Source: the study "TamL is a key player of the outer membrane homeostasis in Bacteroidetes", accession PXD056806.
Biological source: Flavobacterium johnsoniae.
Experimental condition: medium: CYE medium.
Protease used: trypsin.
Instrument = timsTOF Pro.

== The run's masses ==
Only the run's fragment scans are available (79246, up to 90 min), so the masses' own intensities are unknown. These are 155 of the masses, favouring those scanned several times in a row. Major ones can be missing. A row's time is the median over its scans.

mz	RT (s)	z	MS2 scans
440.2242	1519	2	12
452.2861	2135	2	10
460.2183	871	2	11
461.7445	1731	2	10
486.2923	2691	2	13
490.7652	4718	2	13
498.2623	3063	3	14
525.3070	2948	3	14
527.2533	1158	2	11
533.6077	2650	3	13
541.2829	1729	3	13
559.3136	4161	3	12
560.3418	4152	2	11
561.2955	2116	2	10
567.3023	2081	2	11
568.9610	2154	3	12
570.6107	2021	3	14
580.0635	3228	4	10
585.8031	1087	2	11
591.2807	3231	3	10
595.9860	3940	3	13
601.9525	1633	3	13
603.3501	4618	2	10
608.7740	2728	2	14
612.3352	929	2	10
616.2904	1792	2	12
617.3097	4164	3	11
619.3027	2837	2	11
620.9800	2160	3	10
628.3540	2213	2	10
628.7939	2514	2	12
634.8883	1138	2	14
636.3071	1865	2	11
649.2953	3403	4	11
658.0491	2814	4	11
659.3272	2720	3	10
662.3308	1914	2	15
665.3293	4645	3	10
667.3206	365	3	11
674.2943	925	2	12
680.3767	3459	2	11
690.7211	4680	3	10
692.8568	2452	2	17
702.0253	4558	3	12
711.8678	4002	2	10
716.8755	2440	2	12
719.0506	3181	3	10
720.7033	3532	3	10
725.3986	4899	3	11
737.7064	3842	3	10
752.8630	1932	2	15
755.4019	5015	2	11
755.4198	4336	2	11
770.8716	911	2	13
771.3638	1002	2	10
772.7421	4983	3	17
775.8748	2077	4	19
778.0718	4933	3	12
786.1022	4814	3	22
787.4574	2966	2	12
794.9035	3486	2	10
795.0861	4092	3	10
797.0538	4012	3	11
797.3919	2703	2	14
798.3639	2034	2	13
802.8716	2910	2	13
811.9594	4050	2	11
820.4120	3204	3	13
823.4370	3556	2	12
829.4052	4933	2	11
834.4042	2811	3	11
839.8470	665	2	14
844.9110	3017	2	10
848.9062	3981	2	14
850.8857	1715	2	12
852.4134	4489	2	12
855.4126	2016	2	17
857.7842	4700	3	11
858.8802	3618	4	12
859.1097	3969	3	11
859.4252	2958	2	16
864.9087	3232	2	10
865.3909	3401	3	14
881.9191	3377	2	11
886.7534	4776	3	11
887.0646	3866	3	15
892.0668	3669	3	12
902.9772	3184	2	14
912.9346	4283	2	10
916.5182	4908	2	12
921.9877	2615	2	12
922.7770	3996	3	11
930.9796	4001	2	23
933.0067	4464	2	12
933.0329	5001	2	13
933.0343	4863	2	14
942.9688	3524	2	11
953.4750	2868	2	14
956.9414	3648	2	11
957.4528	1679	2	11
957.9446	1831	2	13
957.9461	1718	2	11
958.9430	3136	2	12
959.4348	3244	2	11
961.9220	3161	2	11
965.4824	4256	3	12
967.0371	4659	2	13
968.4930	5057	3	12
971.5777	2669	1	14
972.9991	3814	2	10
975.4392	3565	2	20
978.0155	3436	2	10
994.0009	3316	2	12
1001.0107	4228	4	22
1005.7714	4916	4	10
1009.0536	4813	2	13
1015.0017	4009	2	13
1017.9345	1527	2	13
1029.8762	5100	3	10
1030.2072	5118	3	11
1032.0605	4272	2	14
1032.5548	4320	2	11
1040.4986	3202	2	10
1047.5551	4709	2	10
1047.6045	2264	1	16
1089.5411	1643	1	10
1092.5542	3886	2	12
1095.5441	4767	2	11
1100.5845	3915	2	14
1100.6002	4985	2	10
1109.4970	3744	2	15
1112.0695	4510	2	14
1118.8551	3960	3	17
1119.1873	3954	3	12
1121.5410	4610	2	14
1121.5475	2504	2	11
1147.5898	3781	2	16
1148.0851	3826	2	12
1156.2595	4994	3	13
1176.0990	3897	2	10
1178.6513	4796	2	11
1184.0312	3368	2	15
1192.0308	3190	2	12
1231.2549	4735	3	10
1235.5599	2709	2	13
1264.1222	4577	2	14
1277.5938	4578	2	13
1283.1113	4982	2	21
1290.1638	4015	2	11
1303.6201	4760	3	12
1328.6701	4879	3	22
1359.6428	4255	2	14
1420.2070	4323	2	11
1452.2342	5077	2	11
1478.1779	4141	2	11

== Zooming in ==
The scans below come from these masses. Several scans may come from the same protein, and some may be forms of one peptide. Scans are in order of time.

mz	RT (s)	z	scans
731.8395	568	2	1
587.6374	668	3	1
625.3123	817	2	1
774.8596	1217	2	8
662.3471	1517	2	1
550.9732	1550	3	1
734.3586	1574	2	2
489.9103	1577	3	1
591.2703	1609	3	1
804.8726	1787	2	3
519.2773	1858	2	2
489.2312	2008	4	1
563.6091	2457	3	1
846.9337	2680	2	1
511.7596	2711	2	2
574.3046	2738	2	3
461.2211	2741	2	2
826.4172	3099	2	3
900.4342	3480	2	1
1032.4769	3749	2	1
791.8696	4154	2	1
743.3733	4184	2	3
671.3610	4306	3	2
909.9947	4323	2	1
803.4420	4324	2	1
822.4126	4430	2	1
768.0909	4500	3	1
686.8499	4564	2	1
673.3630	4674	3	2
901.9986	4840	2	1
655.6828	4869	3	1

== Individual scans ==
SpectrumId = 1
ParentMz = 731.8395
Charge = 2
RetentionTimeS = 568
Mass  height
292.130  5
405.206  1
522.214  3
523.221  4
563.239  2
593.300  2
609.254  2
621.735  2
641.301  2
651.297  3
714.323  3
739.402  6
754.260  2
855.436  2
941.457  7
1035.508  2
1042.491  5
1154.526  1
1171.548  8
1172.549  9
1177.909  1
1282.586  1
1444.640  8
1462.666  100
Matched peaks: {"precursor": 1462.666, "y10 M+1": 1172.549, "y10": 1171.548, "y8": 941.457, "y6": 739.402, "y9": 1042.491, "b2": 292.130, "b4": 522.214, "y11-H2O^2": 641.301, "b5": 609.254, "y11-NH3": 1282.586, "y10-NH3": 1154.526}
Peptide: YQETSDYETAKK
P(correct): 90%
Protein: N-acetylmuramoyl-L-alanine amidase (SAMN05444388_10255, A0A1M6XRN2)

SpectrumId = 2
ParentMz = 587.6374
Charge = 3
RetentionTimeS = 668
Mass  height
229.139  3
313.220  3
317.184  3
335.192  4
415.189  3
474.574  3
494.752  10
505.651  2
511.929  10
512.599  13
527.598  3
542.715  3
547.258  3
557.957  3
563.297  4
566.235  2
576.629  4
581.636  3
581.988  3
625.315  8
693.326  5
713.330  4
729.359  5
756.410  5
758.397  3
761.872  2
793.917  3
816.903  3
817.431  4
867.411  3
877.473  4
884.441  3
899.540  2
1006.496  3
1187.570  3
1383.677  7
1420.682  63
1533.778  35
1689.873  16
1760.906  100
Matched peaks: {"precursor": 1760.906, "y13": 1420.682, "y14": 1533.778, "y16": 1689.873, "y9-H2O^2": 494.752, "y14^3": 511.929, "y11^2": 625.315, "y8": 877.473, "y5": 563.297, "y3": 335.192, "y3-H2O": 317.184, "b9-NH3": 867.411, "b9": 884.441, "precursor-H2O^3": 581.636, "y9": 1006.496, "int(GNKD)": 415.189, "y14-H2O^2": 758.397}
Peptide: AGVIGNKDEGKEVETSK
P(correct): 99%
Protein: HlyD family secretion protein (SAMN05444388_101241, A0A1M6RF54)

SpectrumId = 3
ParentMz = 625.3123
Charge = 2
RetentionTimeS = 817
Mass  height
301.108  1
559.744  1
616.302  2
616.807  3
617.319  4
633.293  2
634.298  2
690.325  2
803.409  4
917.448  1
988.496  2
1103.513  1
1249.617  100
Matched peaks: {"precursor": 1249.617, "b7": 803.409, "y6": 617.319, "precursor-NH3^2": 616.807, "b6": 690.325, "b5": 633.293, "precursor-H2O^2": 616.302, "b9": 988.496, "b8": 917.448, "b10": 1103.513}
Peptide: RPYTDGLNADK
P(correct): 99%
Protein: Dihydrolipoyl dehydrogenase (Fjoh_2133, A5FI10)

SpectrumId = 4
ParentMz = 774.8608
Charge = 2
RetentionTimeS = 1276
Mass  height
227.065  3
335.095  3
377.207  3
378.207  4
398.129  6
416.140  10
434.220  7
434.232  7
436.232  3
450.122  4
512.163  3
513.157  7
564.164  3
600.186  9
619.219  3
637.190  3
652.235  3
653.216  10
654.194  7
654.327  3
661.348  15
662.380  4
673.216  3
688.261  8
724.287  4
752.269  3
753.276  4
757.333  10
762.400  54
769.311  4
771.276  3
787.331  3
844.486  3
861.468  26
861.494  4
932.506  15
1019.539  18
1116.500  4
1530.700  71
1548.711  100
Matched peaks: no ion series assigned
Peptide: none found

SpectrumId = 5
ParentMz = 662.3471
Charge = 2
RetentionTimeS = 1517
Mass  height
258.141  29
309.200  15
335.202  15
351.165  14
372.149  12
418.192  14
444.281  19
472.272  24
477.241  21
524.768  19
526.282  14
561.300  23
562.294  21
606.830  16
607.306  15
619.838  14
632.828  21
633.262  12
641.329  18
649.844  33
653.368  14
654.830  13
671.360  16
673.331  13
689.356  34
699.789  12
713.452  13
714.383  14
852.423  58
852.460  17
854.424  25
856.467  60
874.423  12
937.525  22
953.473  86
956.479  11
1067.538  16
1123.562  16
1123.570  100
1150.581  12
Matched peaks: {"y9": 1123.570, "y7": 953.473, "y6": 852.423, "y5": 689.356, "b3": 258.141, "b5": 472.272, "y4": 561.300, "y7^2": 477.241, "y9^2": 562.294, "a5": 444.281, "y8-H2O^2": 524.768, "y5-H2O": 671.360, "b8-H2O": 874.423}
Peptide: SLGLTYQEEKR
P(correct): 99%
Protein: ATP-binding cassette, subfamily B (SAMN05444388_11398, A0A1M5UCF9)

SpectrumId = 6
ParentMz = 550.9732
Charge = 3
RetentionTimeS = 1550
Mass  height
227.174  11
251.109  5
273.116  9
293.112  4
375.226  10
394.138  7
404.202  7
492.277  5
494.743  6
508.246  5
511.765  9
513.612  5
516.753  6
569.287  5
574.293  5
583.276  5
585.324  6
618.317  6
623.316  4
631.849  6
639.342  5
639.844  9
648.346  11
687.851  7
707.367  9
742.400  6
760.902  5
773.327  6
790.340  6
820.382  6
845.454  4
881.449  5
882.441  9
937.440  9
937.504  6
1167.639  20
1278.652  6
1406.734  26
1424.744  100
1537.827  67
Matched peaks: {"y12": 1424.744, "y13": 1537.827, "y12-H2O": 1406.734, "y10": 1167.639, "b2": 227.174, "y11^2": 648.346, "y3": 375.226, "y11-NH3^2": 639.844, "y11-NH3": 1278.652, "b9-H2O^2": 516.753, "y13-NH3^2": 760.902, "y11-H2O^2": 639.342, "y7": 845.454}
Peptide: IIEQGKHEDLIVEK
P(correct): 90%
Protein: ATP-binding cassette, subfamily B (SAMN05444388_11398, A0A1M5UCF9)

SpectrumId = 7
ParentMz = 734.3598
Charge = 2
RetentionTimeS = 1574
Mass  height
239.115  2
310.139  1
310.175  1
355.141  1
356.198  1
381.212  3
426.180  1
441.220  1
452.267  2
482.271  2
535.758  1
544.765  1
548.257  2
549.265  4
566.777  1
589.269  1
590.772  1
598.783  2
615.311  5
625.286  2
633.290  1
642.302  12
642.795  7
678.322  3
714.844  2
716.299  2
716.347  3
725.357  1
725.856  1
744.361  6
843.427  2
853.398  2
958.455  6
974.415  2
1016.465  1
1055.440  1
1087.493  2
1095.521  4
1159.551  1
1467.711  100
Matched peaks: {"precursor": 1467.711, "y11^2": 642.302, "y8": 958.455, "y6": 744.361, "y5": 615.311, "y9": 1095.521, "y3": 381.212, "b10": 1087.493, "b6": 625.286, "b8": 853.398, "y9^2": 548.257, "y7": 843.427, "y10^2": 598.783, "y11-H2O^2": 633.290, "b9": 1016.465, "precursor-H2O^2": 725.357, "precursor-NH3^2": 725.856, "y2": 310.175}
Peptide: LASTHDVEYAAYK
P(correct): 99%
Protein: GMP synthase [glutamine-hydrolyzing] (guaA, A5FHB4)

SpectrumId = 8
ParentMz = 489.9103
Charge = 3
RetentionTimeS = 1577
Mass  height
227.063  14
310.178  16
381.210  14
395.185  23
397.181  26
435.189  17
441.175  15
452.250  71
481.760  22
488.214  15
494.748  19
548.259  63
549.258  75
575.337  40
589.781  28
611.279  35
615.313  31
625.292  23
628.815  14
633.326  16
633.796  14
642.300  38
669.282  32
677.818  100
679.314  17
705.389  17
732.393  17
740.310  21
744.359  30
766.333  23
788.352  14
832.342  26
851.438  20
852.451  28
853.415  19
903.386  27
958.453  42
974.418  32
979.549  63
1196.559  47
Same neutral mass as scan 7, at another charge and at about the same time. The peaks in common include that scan's b8, y2, y3, y5, y6, y8, y9^2 and y11^2.
Matched peaks: {"y12^2": 677.818, "y4": 452.250, "y9^2": 548.259, "y10": 1196.559, "y8": 958.453, "y11^2": 642.300, "y5": 615.313, "y6": 744.359, "y10-H2O^2": 589.781, "int(ASTH)": 397.181, "b6": 625.292, "b8": 853.415, "int(EYAA)": 435.189, "y2": 310.178, "int(STHD)": 441.175, "y3": 381.210}
Peptide: LASTHDVEYAAYK
P(correct): 99%
Protein: GMP synthase [glutamine-hydrolyzing] (guaA, A5FHB4)

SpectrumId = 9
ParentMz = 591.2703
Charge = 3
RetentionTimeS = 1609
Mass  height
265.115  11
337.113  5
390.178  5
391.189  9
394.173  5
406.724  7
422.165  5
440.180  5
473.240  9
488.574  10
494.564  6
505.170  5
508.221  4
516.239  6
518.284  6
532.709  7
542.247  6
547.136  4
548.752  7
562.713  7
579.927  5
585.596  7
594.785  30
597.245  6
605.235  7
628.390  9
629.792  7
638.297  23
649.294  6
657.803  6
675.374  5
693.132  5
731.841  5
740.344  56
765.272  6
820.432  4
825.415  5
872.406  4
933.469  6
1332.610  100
Matched peaks: {"y13": 1332.610, "y14^2": 740.344, "y11^2": 594.785, "y12^2": 638.297, "a2": 265.115, "y5": 628.390, "y8^2": 473.240, "precursor-NH3^3": 585.596, "y12-NH3^2": 629.792, "y13-H2O^2": 657.803, "b3": 440.180, "b3-H2O": 422.165}
Peptide: EYFGSGGESDDSRPIR
P(correct): 90%
Protein: N-acetylmuramoyl-L-alanine amidase (SAMN05444388_10255, A0A1M6XRN2)

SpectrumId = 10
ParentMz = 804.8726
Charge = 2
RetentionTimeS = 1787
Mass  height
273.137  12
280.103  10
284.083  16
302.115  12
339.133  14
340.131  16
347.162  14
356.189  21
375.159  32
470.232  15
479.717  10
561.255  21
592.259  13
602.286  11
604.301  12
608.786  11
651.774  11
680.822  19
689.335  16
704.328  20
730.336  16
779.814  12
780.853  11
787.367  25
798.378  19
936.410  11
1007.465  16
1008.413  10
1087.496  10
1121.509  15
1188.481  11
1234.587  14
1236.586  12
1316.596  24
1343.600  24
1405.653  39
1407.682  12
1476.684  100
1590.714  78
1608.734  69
Matched peaks: no ion series assigned
Peptide: unidentified

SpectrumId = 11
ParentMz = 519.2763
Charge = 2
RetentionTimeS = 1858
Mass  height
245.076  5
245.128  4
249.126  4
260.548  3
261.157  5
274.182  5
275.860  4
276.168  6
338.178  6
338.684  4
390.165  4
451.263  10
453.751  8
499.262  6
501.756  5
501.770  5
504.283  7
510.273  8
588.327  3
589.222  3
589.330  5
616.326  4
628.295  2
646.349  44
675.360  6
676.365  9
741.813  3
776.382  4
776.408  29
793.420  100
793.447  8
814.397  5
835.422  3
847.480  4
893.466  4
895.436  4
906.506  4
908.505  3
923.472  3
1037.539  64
Matched peaks: {"y6": 793.420, "precursor": 1037.539, "y5": 646.349, "y7^2": 453.751, "precursor-H2O^2": 510.273, "int(FK)": 276.168, "y2": 274.182, "int(DE)": 245.076, "int(LF)": 261.157, "y7": 906.506, "y6-NH3": 776.382, "b2": 245.128}
Peptide: MLFKDEVR
P(correct): 90%
Protein: GMP synthase [glutamine-hydrolyzing] (guaA, A5FHB4)

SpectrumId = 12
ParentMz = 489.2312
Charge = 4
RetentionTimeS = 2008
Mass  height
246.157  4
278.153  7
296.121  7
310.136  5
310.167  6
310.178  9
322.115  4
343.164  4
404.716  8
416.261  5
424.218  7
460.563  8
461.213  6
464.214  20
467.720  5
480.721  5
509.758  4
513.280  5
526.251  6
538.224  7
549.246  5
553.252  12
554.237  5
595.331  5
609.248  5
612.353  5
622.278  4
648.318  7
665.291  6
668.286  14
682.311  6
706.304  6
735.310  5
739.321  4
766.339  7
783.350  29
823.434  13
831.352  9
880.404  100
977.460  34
Matched peaks: no ion series assigned
Peptide: not identified

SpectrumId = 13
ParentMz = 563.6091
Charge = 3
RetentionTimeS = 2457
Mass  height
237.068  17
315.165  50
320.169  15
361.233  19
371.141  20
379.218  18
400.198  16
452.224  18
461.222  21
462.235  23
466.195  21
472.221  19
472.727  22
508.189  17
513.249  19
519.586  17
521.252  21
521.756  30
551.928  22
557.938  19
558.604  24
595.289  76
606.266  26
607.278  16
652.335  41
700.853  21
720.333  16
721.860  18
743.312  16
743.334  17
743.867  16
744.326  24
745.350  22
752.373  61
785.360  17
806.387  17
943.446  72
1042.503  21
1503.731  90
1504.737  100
Matched peaks: {"y13 M+1": 1504.737, "y13": 1503.731, "y10^2": 595.289, "y8": 943.446, "y13^2": 752.373, "y3-NH3": 315.165, "y9^2": 521.756, "y5": 606.266, "int(SNIF)": 462.235, "y8^2 M+1": 472.727, "y9": 1042.503, "y9-NH3^2": 513.249, "precursor-NH3^3": 557.938, "y8^2": 472.221, "y6": 743.334, "y13-NH3^2": 743.867}
Peptide: ANSNIFVSIHC(+57.02)NANK
P(correct): 90%
Protein: N-acetylmuramoyl-L-alanine amidase (SAMN05444388_10255, A0A1M6XRN2)

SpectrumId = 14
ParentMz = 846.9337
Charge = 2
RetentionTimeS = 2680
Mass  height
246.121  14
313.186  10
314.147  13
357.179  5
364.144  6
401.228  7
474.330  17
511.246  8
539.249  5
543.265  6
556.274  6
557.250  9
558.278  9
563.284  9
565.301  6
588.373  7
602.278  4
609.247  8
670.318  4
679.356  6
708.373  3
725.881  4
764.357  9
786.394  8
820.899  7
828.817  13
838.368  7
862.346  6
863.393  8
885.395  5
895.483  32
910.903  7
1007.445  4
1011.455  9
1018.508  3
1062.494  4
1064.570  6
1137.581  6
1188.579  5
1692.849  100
Matched peaks: {"precursor": 1692.849, "y8": 895.483, "y4": 474.330, "b3": 314.147, "int(QAL)": 313.186, "y5": 588.373, "b5": 556.274, "y10": 1137.581, "b5-NH3": 539.249, "int(LEN)": 357.179, "b6": 670.318, "y13^2": 725.881}
Peptide: NQALENQSGYNTIIK
P(correct): 99%
Protein: Fjo24 (fjo24, Q8KRM9)

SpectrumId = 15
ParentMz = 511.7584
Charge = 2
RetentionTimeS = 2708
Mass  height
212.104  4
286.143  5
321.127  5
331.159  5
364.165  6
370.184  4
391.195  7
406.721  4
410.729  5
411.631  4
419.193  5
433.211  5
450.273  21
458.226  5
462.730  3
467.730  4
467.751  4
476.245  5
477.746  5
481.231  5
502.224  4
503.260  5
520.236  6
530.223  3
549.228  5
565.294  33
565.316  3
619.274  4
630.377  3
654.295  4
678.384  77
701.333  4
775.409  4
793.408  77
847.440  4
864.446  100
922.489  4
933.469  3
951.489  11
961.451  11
Matched peaks: {"y8": 864.446, "y6": 678.384, "y7": 793.408, "y5": 565.294, "y4": 450.273, "y9": 951.489, "int(LDG)": 286.143, "y9^2": 476.245, "int(LDGF)": 433.211, "b5": 458.226, "int(DGFV)": 419.193, "b3-H2O": 212.104, "y9-NH3^2": 467.730, "y7-H2O": 775.409, "y9-H2O": 933.469}
Peptide: ASADLDGFVK
P(correct): 99%
Protein: Dihydrolipoyl dehydrogenase (Fjoh_2133, A5FI10)

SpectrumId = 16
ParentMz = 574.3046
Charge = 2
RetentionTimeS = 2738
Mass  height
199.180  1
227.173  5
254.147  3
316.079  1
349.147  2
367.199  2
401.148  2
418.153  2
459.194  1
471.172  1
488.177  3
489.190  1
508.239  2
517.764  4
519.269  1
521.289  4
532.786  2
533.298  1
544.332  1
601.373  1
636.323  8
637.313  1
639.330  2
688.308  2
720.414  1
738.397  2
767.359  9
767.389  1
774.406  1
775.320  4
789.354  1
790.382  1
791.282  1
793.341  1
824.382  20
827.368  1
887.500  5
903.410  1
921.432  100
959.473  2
Matched peaks: {"y9": 921.432, "y8": 824.382, "y7": 767.359, "y6": 636.323, "b2": 227.173, "y10^2": 517.764, "y5": 521.289, "int(PGMDS)": 488.177, "int(PGMD)": 401.148, "a2": 199.180, "y9-H2O": 903.410}
Peptide: IIPGMDSSLSK
P(correct): 99%
Protein: Dihydrolipoyl dehydrogenase (Fjoh_2133, A5FI10)

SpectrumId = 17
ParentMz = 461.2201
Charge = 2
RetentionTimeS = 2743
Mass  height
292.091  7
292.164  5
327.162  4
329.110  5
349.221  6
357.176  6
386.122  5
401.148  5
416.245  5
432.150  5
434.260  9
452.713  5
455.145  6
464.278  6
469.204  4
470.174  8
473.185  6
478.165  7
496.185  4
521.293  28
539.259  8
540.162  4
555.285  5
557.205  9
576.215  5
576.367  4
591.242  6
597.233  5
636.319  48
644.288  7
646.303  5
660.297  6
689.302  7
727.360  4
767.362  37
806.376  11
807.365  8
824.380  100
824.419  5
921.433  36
Compared with scan 16, this peptide measures about 226.17 Da lighter. Recurring here: scan 16's y5, y6, y7 and y8.
Matched peaks: {"y8": 824.380, "y6": 636.319, "y7": 767.362, "precursor": 921.433, "y5": 521.293, "y8-H2O": 806.376, "b6-H2O": 557.205, "y4": 434.260, "b5-H2O": 470.174, "b4": 401.148}
Peptide: PGMDSSLSK
P(correct): 99%
Protein: Dihydrolipoyl dehydrogenase (Fjoh_2133, A5FI10)

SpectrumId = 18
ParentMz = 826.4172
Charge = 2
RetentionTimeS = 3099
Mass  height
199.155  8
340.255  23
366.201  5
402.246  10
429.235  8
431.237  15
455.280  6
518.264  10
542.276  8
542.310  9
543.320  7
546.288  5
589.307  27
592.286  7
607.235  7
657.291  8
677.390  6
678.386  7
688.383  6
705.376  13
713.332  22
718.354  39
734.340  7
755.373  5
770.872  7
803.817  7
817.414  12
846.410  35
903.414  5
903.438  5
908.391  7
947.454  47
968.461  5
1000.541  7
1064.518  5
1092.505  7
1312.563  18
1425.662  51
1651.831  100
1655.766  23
Matched peaks: {"precursor": 1651.831, "y14": 1425.662, "y10": 947.454, "y8": 718.354, "y9": 846.410, "y7": 589.307, "b3": 340.255, "y14^2": 713.332, "y13": 1312.563, "y5": 431.237, "b6": 705.376, "precursor-H2O^2": 817.414, "y6": 518.264, "b5": 542.310, "int(LLDS)": 429.235, "y11-H2O": 1092.505, "b4": 455.280, "a6": 677.390}
Peptide: ILLDSYTQEASAGGAR
P(correct): 99%
Protein: Fjo24 (fjo24, Q8KRM9)

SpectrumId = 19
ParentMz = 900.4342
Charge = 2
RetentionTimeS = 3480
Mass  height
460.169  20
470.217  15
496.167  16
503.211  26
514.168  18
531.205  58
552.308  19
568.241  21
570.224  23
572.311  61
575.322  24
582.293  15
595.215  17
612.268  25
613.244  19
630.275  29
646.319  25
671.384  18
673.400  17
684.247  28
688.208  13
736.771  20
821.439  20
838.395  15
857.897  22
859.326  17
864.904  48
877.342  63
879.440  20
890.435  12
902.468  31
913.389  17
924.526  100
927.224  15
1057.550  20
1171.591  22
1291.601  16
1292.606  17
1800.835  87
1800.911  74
Matched peaks: {"y9": 924.526, "y5": 572.311, "b5": 531.205, "b6": 630.275, "a5": 503.211, "b6-H2O": 612.268, "b4": 460.169, "b6-NH3": 613.244, "y6": 671.384}
Peptide: DNTEAVDMPGVVPSNVR
P(correct): 90%
Protein: Threonylcarbamoyladenosine tRNA methylthiotransferase MtaB (SAMN05444388_102621, A0A1M6WJM0)

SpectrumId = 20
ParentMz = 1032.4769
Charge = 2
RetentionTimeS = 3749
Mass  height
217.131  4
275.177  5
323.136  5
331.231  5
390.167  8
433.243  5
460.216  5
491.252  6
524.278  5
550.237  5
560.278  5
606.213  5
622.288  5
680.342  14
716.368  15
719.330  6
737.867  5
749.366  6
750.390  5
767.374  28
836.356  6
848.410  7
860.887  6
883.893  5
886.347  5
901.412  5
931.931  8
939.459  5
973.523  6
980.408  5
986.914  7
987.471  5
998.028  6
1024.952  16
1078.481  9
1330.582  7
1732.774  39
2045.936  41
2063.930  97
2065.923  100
Matched peaks: {"precursor": 2063.930, "y7": 767.374, "b7-H2O": 716.368, "y6": 680.342, "b8": 848.410, "y12": 1330.582, "y7-H2O": 749.366, "y17-H2O^2": 901.412, "y9": 987.471}
Peptide: MITSSTLNNDGYSPAMSFK
P(correct): 90%
Protein: Fjo24 (fjo24, Q8KRM9)

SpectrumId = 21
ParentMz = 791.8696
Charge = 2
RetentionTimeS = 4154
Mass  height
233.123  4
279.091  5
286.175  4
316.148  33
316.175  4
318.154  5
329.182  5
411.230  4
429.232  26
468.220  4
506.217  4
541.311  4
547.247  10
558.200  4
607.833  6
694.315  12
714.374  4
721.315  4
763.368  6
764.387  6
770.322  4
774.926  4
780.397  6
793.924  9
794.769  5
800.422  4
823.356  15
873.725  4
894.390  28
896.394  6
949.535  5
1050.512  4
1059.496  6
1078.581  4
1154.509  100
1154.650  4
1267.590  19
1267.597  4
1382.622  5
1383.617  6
Matched peaks: {"y9": 1154.509, "b3": 316.148, "y7": 894.390, "b4": 429.232, "y6": 823.356, "y5": 694.315, "y4": 547.247, "y11 M+1": 1383.617, "y11": 1382.622, "b4-H2O": 411.230, "y10": 1267.597}
Peptide: SLDLPYAEFEDQR
P(correct): 99%
Protein: ATP-binding cassette, subfamily B (SAMN05444388_11398, A0A1M5UCF9)

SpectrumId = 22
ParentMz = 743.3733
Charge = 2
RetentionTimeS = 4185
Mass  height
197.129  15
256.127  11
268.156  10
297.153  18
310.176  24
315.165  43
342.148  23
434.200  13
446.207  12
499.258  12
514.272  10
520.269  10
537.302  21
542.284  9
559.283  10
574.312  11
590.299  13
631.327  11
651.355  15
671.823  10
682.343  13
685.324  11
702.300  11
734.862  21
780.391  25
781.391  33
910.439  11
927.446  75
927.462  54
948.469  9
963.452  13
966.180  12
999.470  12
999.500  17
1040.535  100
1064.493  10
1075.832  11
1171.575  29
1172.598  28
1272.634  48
Matched peaks: {"y8": 1040.535, "y7": 927.462, "y10": 1272.634, "b3": 315.165, "y9": 1171.575, "y6": 780.391, "y2": 310.176, "y4": 537.302, "precursor-NH3^2": 734.862, "b3-H2O": 297.153, "y5": 651.355, "b4": 446.207, "y7-NH3": 910.439, "b5": 559.283, "y4-NH3": 520.269}
Peptide: NVTMLFENNIYK
P(correct): 99%
Protein: N-acetylmuramoyl-L-alanine amidase (SAMN05444388_10255, A0A1M6XRN2)

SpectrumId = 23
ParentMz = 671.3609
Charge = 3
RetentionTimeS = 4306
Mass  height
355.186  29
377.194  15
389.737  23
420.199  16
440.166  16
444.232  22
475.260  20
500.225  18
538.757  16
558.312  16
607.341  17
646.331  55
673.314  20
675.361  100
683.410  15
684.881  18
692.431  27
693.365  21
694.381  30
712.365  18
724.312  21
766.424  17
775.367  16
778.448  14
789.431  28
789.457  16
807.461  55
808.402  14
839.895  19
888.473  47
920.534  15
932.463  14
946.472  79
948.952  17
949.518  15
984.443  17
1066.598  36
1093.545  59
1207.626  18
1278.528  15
Matched peaks: {"b7-H2O": 675.361, "y8": 946.472, "y9": 1093.545, "y5": 646.331, "y16^2": 888.473, "b10": 1066.598, "b8-NH3": 789.431, "b7": 693.365, "int(SFQH)": 500.225, "y9-NH3^2": 538.757}
Peptide: HVGAIQSLLFSNVSFQHK
P(correct): 90%
Protein: ATP-binding cassette, subfamily B (SAMN05444388_11398, A0A1M5UCF9)

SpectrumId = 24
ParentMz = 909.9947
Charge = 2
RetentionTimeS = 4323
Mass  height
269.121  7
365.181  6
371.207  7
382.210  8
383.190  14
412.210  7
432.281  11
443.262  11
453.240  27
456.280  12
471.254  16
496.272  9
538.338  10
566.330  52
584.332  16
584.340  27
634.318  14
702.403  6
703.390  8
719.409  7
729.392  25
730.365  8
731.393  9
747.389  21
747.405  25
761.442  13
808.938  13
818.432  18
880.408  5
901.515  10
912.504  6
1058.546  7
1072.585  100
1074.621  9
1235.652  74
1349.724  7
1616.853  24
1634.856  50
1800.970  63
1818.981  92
Matched peaks: {"y10": 1072.585, "precursor": 1818.981, "y11": 1235.652, "b6-H2O": 566.330, "y15": 1634.856, "b6": 584.340, "b5-H2O": 453.240, "b7": 747.405, "b7-H2O": 729.392, "y15-H2O": 1616.853, "b5": 471.254, "y7": 761.442, "y15-H2O^2": 808.938, "y4": 432.281, "a5": 443.262, "b7-NH3": 730.365, "a7": 719.409, "b10": 1058.546}
Peptide: LAQGTIYPDVIESVSVK
P(correct): 90%
Protein: GMP synthase [glutamine-hydrolyzing] (guaA, A5FHB4)

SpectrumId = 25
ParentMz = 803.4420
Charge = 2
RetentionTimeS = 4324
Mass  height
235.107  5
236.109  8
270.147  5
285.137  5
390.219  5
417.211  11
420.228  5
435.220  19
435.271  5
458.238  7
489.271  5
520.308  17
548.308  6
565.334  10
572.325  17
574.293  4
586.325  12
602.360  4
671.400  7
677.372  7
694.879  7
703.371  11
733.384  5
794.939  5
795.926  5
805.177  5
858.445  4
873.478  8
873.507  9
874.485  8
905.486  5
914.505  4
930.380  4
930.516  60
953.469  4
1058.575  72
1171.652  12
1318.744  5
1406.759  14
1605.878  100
Matched peaks: {"precursor": 1605.878, "y9": 1058.575, "y8": 930.516, "b4": 435.220, "y4": 572.325, "y10^2": 586.325, "y10": 1171.652, "b4-H2O": 417.211, "y12^2": 703.371, "y7": 873.507, "y5": 671.400, "y12-NH3^2": 694.879, "b5": 548.308, "y3": 435.271, "y11": 1318.744, "precursor-NH3^2": 794.939, "int(SF)": 235.107, "int(HF)": 285.137, "b3-H2O": 270.147, "b7": 733.384}
Peptide: SLSFIQGTTVHFLR
P(correct): 99%
Protein: ATP-binding cassette, subfamily B (SAMN05444388_11398, A0A1M5UCF9)

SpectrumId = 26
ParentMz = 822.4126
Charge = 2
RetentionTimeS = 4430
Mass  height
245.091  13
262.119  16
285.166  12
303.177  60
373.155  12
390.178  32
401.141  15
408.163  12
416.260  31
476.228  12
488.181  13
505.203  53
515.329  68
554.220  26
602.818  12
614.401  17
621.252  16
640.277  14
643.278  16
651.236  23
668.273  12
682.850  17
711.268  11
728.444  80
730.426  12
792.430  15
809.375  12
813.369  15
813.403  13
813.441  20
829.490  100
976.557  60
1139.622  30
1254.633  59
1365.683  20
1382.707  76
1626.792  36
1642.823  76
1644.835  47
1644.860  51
Matched peaks: {"y7": 829.490, "y6": 728.444, "y11": 1382.707, "y4": 515.329, "y2": 303.177, "y8": 976.557, "y10": 1254.633, "b4": 505.203, "b3": 390.178, "y3": 416.260, "y9": 1139.622, "b5-NH3": 651.236, "y11-NH3": 1365.683, "y11-H2O^2": 682.850, "y5": 614.401, "b2": 262.119, "a5": 640.277, "b2-NH3": 245.091, "precursor-H2O^2": 813.403, "b4-NH3": 488.181, "y2-H2O": 285.166, "b5": 668.273, "b3-NH3": 373.155}
Peptide: NFQDYFTNVVIQR
P(correct): 99%
Protein: ATP-binding cassette, subfamily B (SAMN05444388_11398, A0A1M5UCF9)

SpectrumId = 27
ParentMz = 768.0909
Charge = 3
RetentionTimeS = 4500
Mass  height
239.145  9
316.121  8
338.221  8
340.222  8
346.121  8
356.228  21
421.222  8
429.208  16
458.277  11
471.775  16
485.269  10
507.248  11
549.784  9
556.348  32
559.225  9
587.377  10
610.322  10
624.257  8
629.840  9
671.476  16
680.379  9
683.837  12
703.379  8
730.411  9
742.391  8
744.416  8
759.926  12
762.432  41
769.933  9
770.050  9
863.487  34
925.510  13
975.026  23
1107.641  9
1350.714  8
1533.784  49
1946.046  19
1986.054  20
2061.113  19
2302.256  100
Matched peaks: {"precursor": 2302.256, "b5": 556.348, "b3": 356.228, "b19": 1986.054, "y9": 925.510, "b13-H2O^2": 680.379, "y12^2": 629.840, "b3-H2O": 338.221}
Peptide: NKITVFNGLGSFVDATHIAVAK
P(correct): 60%
Protein: Dihydrolipoyl dehydrogenase (Fjoh_2133, A5FI10), if the peptide is right

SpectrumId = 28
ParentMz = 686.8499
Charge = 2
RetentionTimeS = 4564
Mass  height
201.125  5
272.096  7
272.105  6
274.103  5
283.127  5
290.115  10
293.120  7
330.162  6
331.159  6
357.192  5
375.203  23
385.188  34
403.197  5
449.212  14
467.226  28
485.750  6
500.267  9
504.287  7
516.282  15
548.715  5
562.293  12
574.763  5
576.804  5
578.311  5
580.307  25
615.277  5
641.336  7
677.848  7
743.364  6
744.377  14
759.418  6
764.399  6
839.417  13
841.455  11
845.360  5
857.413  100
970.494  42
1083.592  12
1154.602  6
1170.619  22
Matched peaks: {"y7": 857.413, "y8": 970.494, "b4-H2O": 385.188, "y4": 467.226, "y5": 580.307, "a4": 375.203, "y10": 1170.619, "b5": 516.282, "y4-H2O": 449.212, "y7-H2O": 839.417, "y9": 1083.592, "y5-H2O": 562.293, "b3": 290.115, "precursor-H2O^2": 677.848, "y8^2": 485.750, "b3-H2O": 272.105, "y6": 743.364, "y3": 330.162, "b4": 403.197, "y10-H2O^2": 576.804}
Peptide: MASIINYIHSQ(-17.03)L
P(correct): 70%
Protein: Hypothetical lipoprotein (Fjoh_2192, A5FHU7), if the peptide is right

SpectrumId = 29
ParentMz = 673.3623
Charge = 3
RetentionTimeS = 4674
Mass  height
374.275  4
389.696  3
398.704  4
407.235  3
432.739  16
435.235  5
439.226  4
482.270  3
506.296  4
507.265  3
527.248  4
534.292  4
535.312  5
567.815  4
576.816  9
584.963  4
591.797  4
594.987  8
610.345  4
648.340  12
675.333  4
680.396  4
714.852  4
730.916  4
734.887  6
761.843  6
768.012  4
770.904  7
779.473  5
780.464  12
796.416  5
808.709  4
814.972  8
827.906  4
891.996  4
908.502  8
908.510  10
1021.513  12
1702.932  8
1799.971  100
Matched peaks: {"y16": 1799.971, "y8": 908.510, "y10^2": 576.816, "y15": 1702.932, "y7": 779.473, "int(PLSH)": 435.235, "y10-H2O^2": 567.815}
Peptide: AFPLSHVNPFESTAFLIK
P(correct): 90%
Protein: Cyclic-AMP phosphodiesterase (Fjoh_1224, A5FKL1)

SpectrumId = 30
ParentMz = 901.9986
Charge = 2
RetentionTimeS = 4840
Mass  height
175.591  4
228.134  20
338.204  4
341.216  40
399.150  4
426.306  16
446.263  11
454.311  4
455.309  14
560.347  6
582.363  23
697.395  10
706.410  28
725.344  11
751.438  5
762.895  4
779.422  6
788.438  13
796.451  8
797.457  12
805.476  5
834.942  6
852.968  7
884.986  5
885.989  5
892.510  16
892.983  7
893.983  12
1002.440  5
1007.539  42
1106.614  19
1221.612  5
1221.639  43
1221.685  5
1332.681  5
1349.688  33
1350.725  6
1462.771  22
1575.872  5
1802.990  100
Matched peaks: {"precursor": 1802.990, "y11": 1221.639, "y9": 1007.539, "b3": 341.216, "y12": 1349.688, "y6": 706.410, "b5": 582.363, "y13": 1462.771, "b2": 228.134, "y10": 1106.614, "a4": 426.306, "y8": 892.510, "y14^2": 788.438, "y4": 446.263, "b6": 697.395, "b7": 796.451, "precursor-H2O^2": 892.983, "b7-NH3": 779.422, "y14": 1575.872, "y7": 805.476, "y12-NH3": 1332.681, "b4": 454.311}
Peptide: VQILQDVDSVFIEGLK
P(correct): 99%
Protein: GMP synthase [glutamine-hydrolyzing] (guaA, A5FHB4)

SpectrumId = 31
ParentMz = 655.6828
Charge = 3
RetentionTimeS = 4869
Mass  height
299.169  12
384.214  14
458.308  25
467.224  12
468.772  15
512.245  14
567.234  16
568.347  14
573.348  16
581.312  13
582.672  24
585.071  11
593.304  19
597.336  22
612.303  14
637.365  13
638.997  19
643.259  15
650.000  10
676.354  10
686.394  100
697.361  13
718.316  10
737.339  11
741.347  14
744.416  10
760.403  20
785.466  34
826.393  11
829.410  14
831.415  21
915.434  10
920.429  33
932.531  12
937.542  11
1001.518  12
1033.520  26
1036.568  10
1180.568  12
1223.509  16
Matched peaks: {"y6": 686.394, "y7": 785.466, "b8": 920.429, "b9": 1033.520, "y4": 458.308, "b6": 597.336, "b7": 760.403, "b5-NH3": 467.224, "b10": 1180.568, "y8": 932.531, "int(IGQ)": 299.169, "precursor-NH3^3": 650.000}
Peptide: AIGQNLYC(+57.02)IFVNNGLLR
P(correct): 90%
Protein: GMP synthase [glutamine-hydrolyzing] (guaA, A5FHB4)

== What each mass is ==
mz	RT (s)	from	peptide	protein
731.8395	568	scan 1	YQETSDYETAKK	N-acetylmuramoyl-L-alanine amidase (A0A1M6XRN2)
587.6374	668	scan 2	AGVIGNKDEGKEVETSK	HlyD family secretion protein (A0A1M6RF54)
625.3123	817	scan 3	RPYTDGLNADK	Dihydrolipoyl dehydrogenase (A5FI10)
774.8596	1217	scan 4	unlabelled	-
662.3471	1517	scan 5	SLGLTYQEEKR	ATP-binding cassette, subfamily B (A0A1M5UCF9)
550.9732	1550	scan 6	IIEQGKHEDLIVEK	ATP-binding cassette, subfamily B (A0A1M5UCF9)
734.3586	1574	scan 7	LASTHDVEYAAYK	guaA
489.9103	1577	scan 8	LASTHDVEYAAYK	guaA
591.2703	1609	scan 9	EYFGSGGESDDSRPIR	N-acetylmuramoyl-L-alanine amidase (A0A1M6XRN2)
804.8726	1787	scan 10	unlabelled	-
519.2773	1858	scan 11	MLFKDEVR	guaA
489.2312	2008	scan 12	unlabelled	-
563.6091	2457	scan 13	ANSNIFVSIHC(+57.02)NANK	N-acetylmuramoyl-L-alanine amidase (A0A1M6XRN2)
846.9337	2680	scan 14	NQALENQSGYNTIIK	fjo24
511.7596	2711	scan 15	ASADLDGFVK	Dihydrolipoyl dehydrogenase (A5FI10)
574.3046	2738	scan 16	IIPGMDSSLSK	Dihydrolipoyl dehydrogenase (A5FI10)
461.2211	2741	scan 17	PGMDSSLSK	Dihydrolipoyl dehydrogenase (A5FI10)
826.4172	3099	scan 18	ILLDSYTQEASAGGAR	fjo24
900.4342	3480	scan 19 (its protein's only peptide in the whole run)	DNTEAVDMPGVVPSNVR	Threonylcarbamoyladenosine tRNA methylthiotransferase MtaB (A0A1M6WJM0) (rests on one peptide)
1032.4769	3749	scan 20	MITSSTLNNDGYSPAMSFK	fjo24
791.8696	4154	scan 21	SLDLPYAEFEDQR	ATP-binding cassette, subfamily B (A0A1M5UCF9)
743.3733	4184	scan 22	NVTMLFENNIYK	N-acetylmuramoyl-L-alanine amidase (A0A1M6XRN2)
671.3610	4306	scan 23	HVGAIQSLLFSNVSFQHK	ATP-binding cassette, subfamily B (A0A1M5UCF9)
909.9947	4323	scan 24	LAQGTIYPDVIESVSVK	guaA
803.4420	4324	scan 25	SLSFIQGTTVHFLR	ATP-binding cassette, subfamily B (A0A1M5UCF9)
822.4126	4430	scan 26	NFQDYFTNVVIQR	ATP-binding cassette, subfamily B (A0A1M5UCF9)
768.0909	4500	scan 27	NKITVFNGLGSFVDATHIAVAK (uncertain)	Dihydrolipoyl dehydrogenase (A5FI10), if the peptide is right
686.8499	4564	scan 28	MASIINYIHSQ(-17.03)L (uncertain)	Hypothetical lipoprotein (A5FHU7), if the peptide is right
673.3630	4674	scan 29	AFPLSHVNPFESTAFLIK	Cyclic-AMP phosphodiesterase (A5FKL1)
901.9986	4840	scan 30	VQILQDVDSVFIEGLK	guaA
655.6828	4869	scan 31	AIGQNLYC(+57.02)IFVNNGLLR	guaA

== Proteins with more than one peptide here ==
- Scans 1, 9, 13 and 22: 4 peptides of N-acetylmuramoyl-L-alanine amidase (SAMN05444388_10255, A0A1M6XRN2). These scans cover residues 96-110, 254-269, 317-328 and 331-342 of its 373 residues.
- Scans 3, 15, 16 and 17: 4 peptides of Dihydrolipoyl dehydrogenase (Fjoh_2133, A5FI10). These scans cover residues 209-219, 274-284 and 389-398 of its 467 residues. Scan 27 may belong here too.
- Scans 5, 6, 21, 23, 25 and 26: 6 peptides of ATP-binding cassette, subfamily B (SAMN05444388_11398, A0A1M5UCF9). These scans cover residues 80-92, 105-117, 216-226, 247-260, 332-349 and 553-566 of its 581 residues.
- Scans 7, 8, 11, 24, 30 and 31: 5 peptides of GMP synthase [glutamine-hydrolyzing] (guaA, A5FHB4). These scans cover residues 143-155, 236-252, 317-333, 362-369 and 405-420 of its 509 residues.
- Scans 14, 18 and 20: 3 peptides of Fjo24 (fjo24, Q8KRM9). These scans cover residues 750-765, 973-991 and 1035-1049 of its 1278 residues.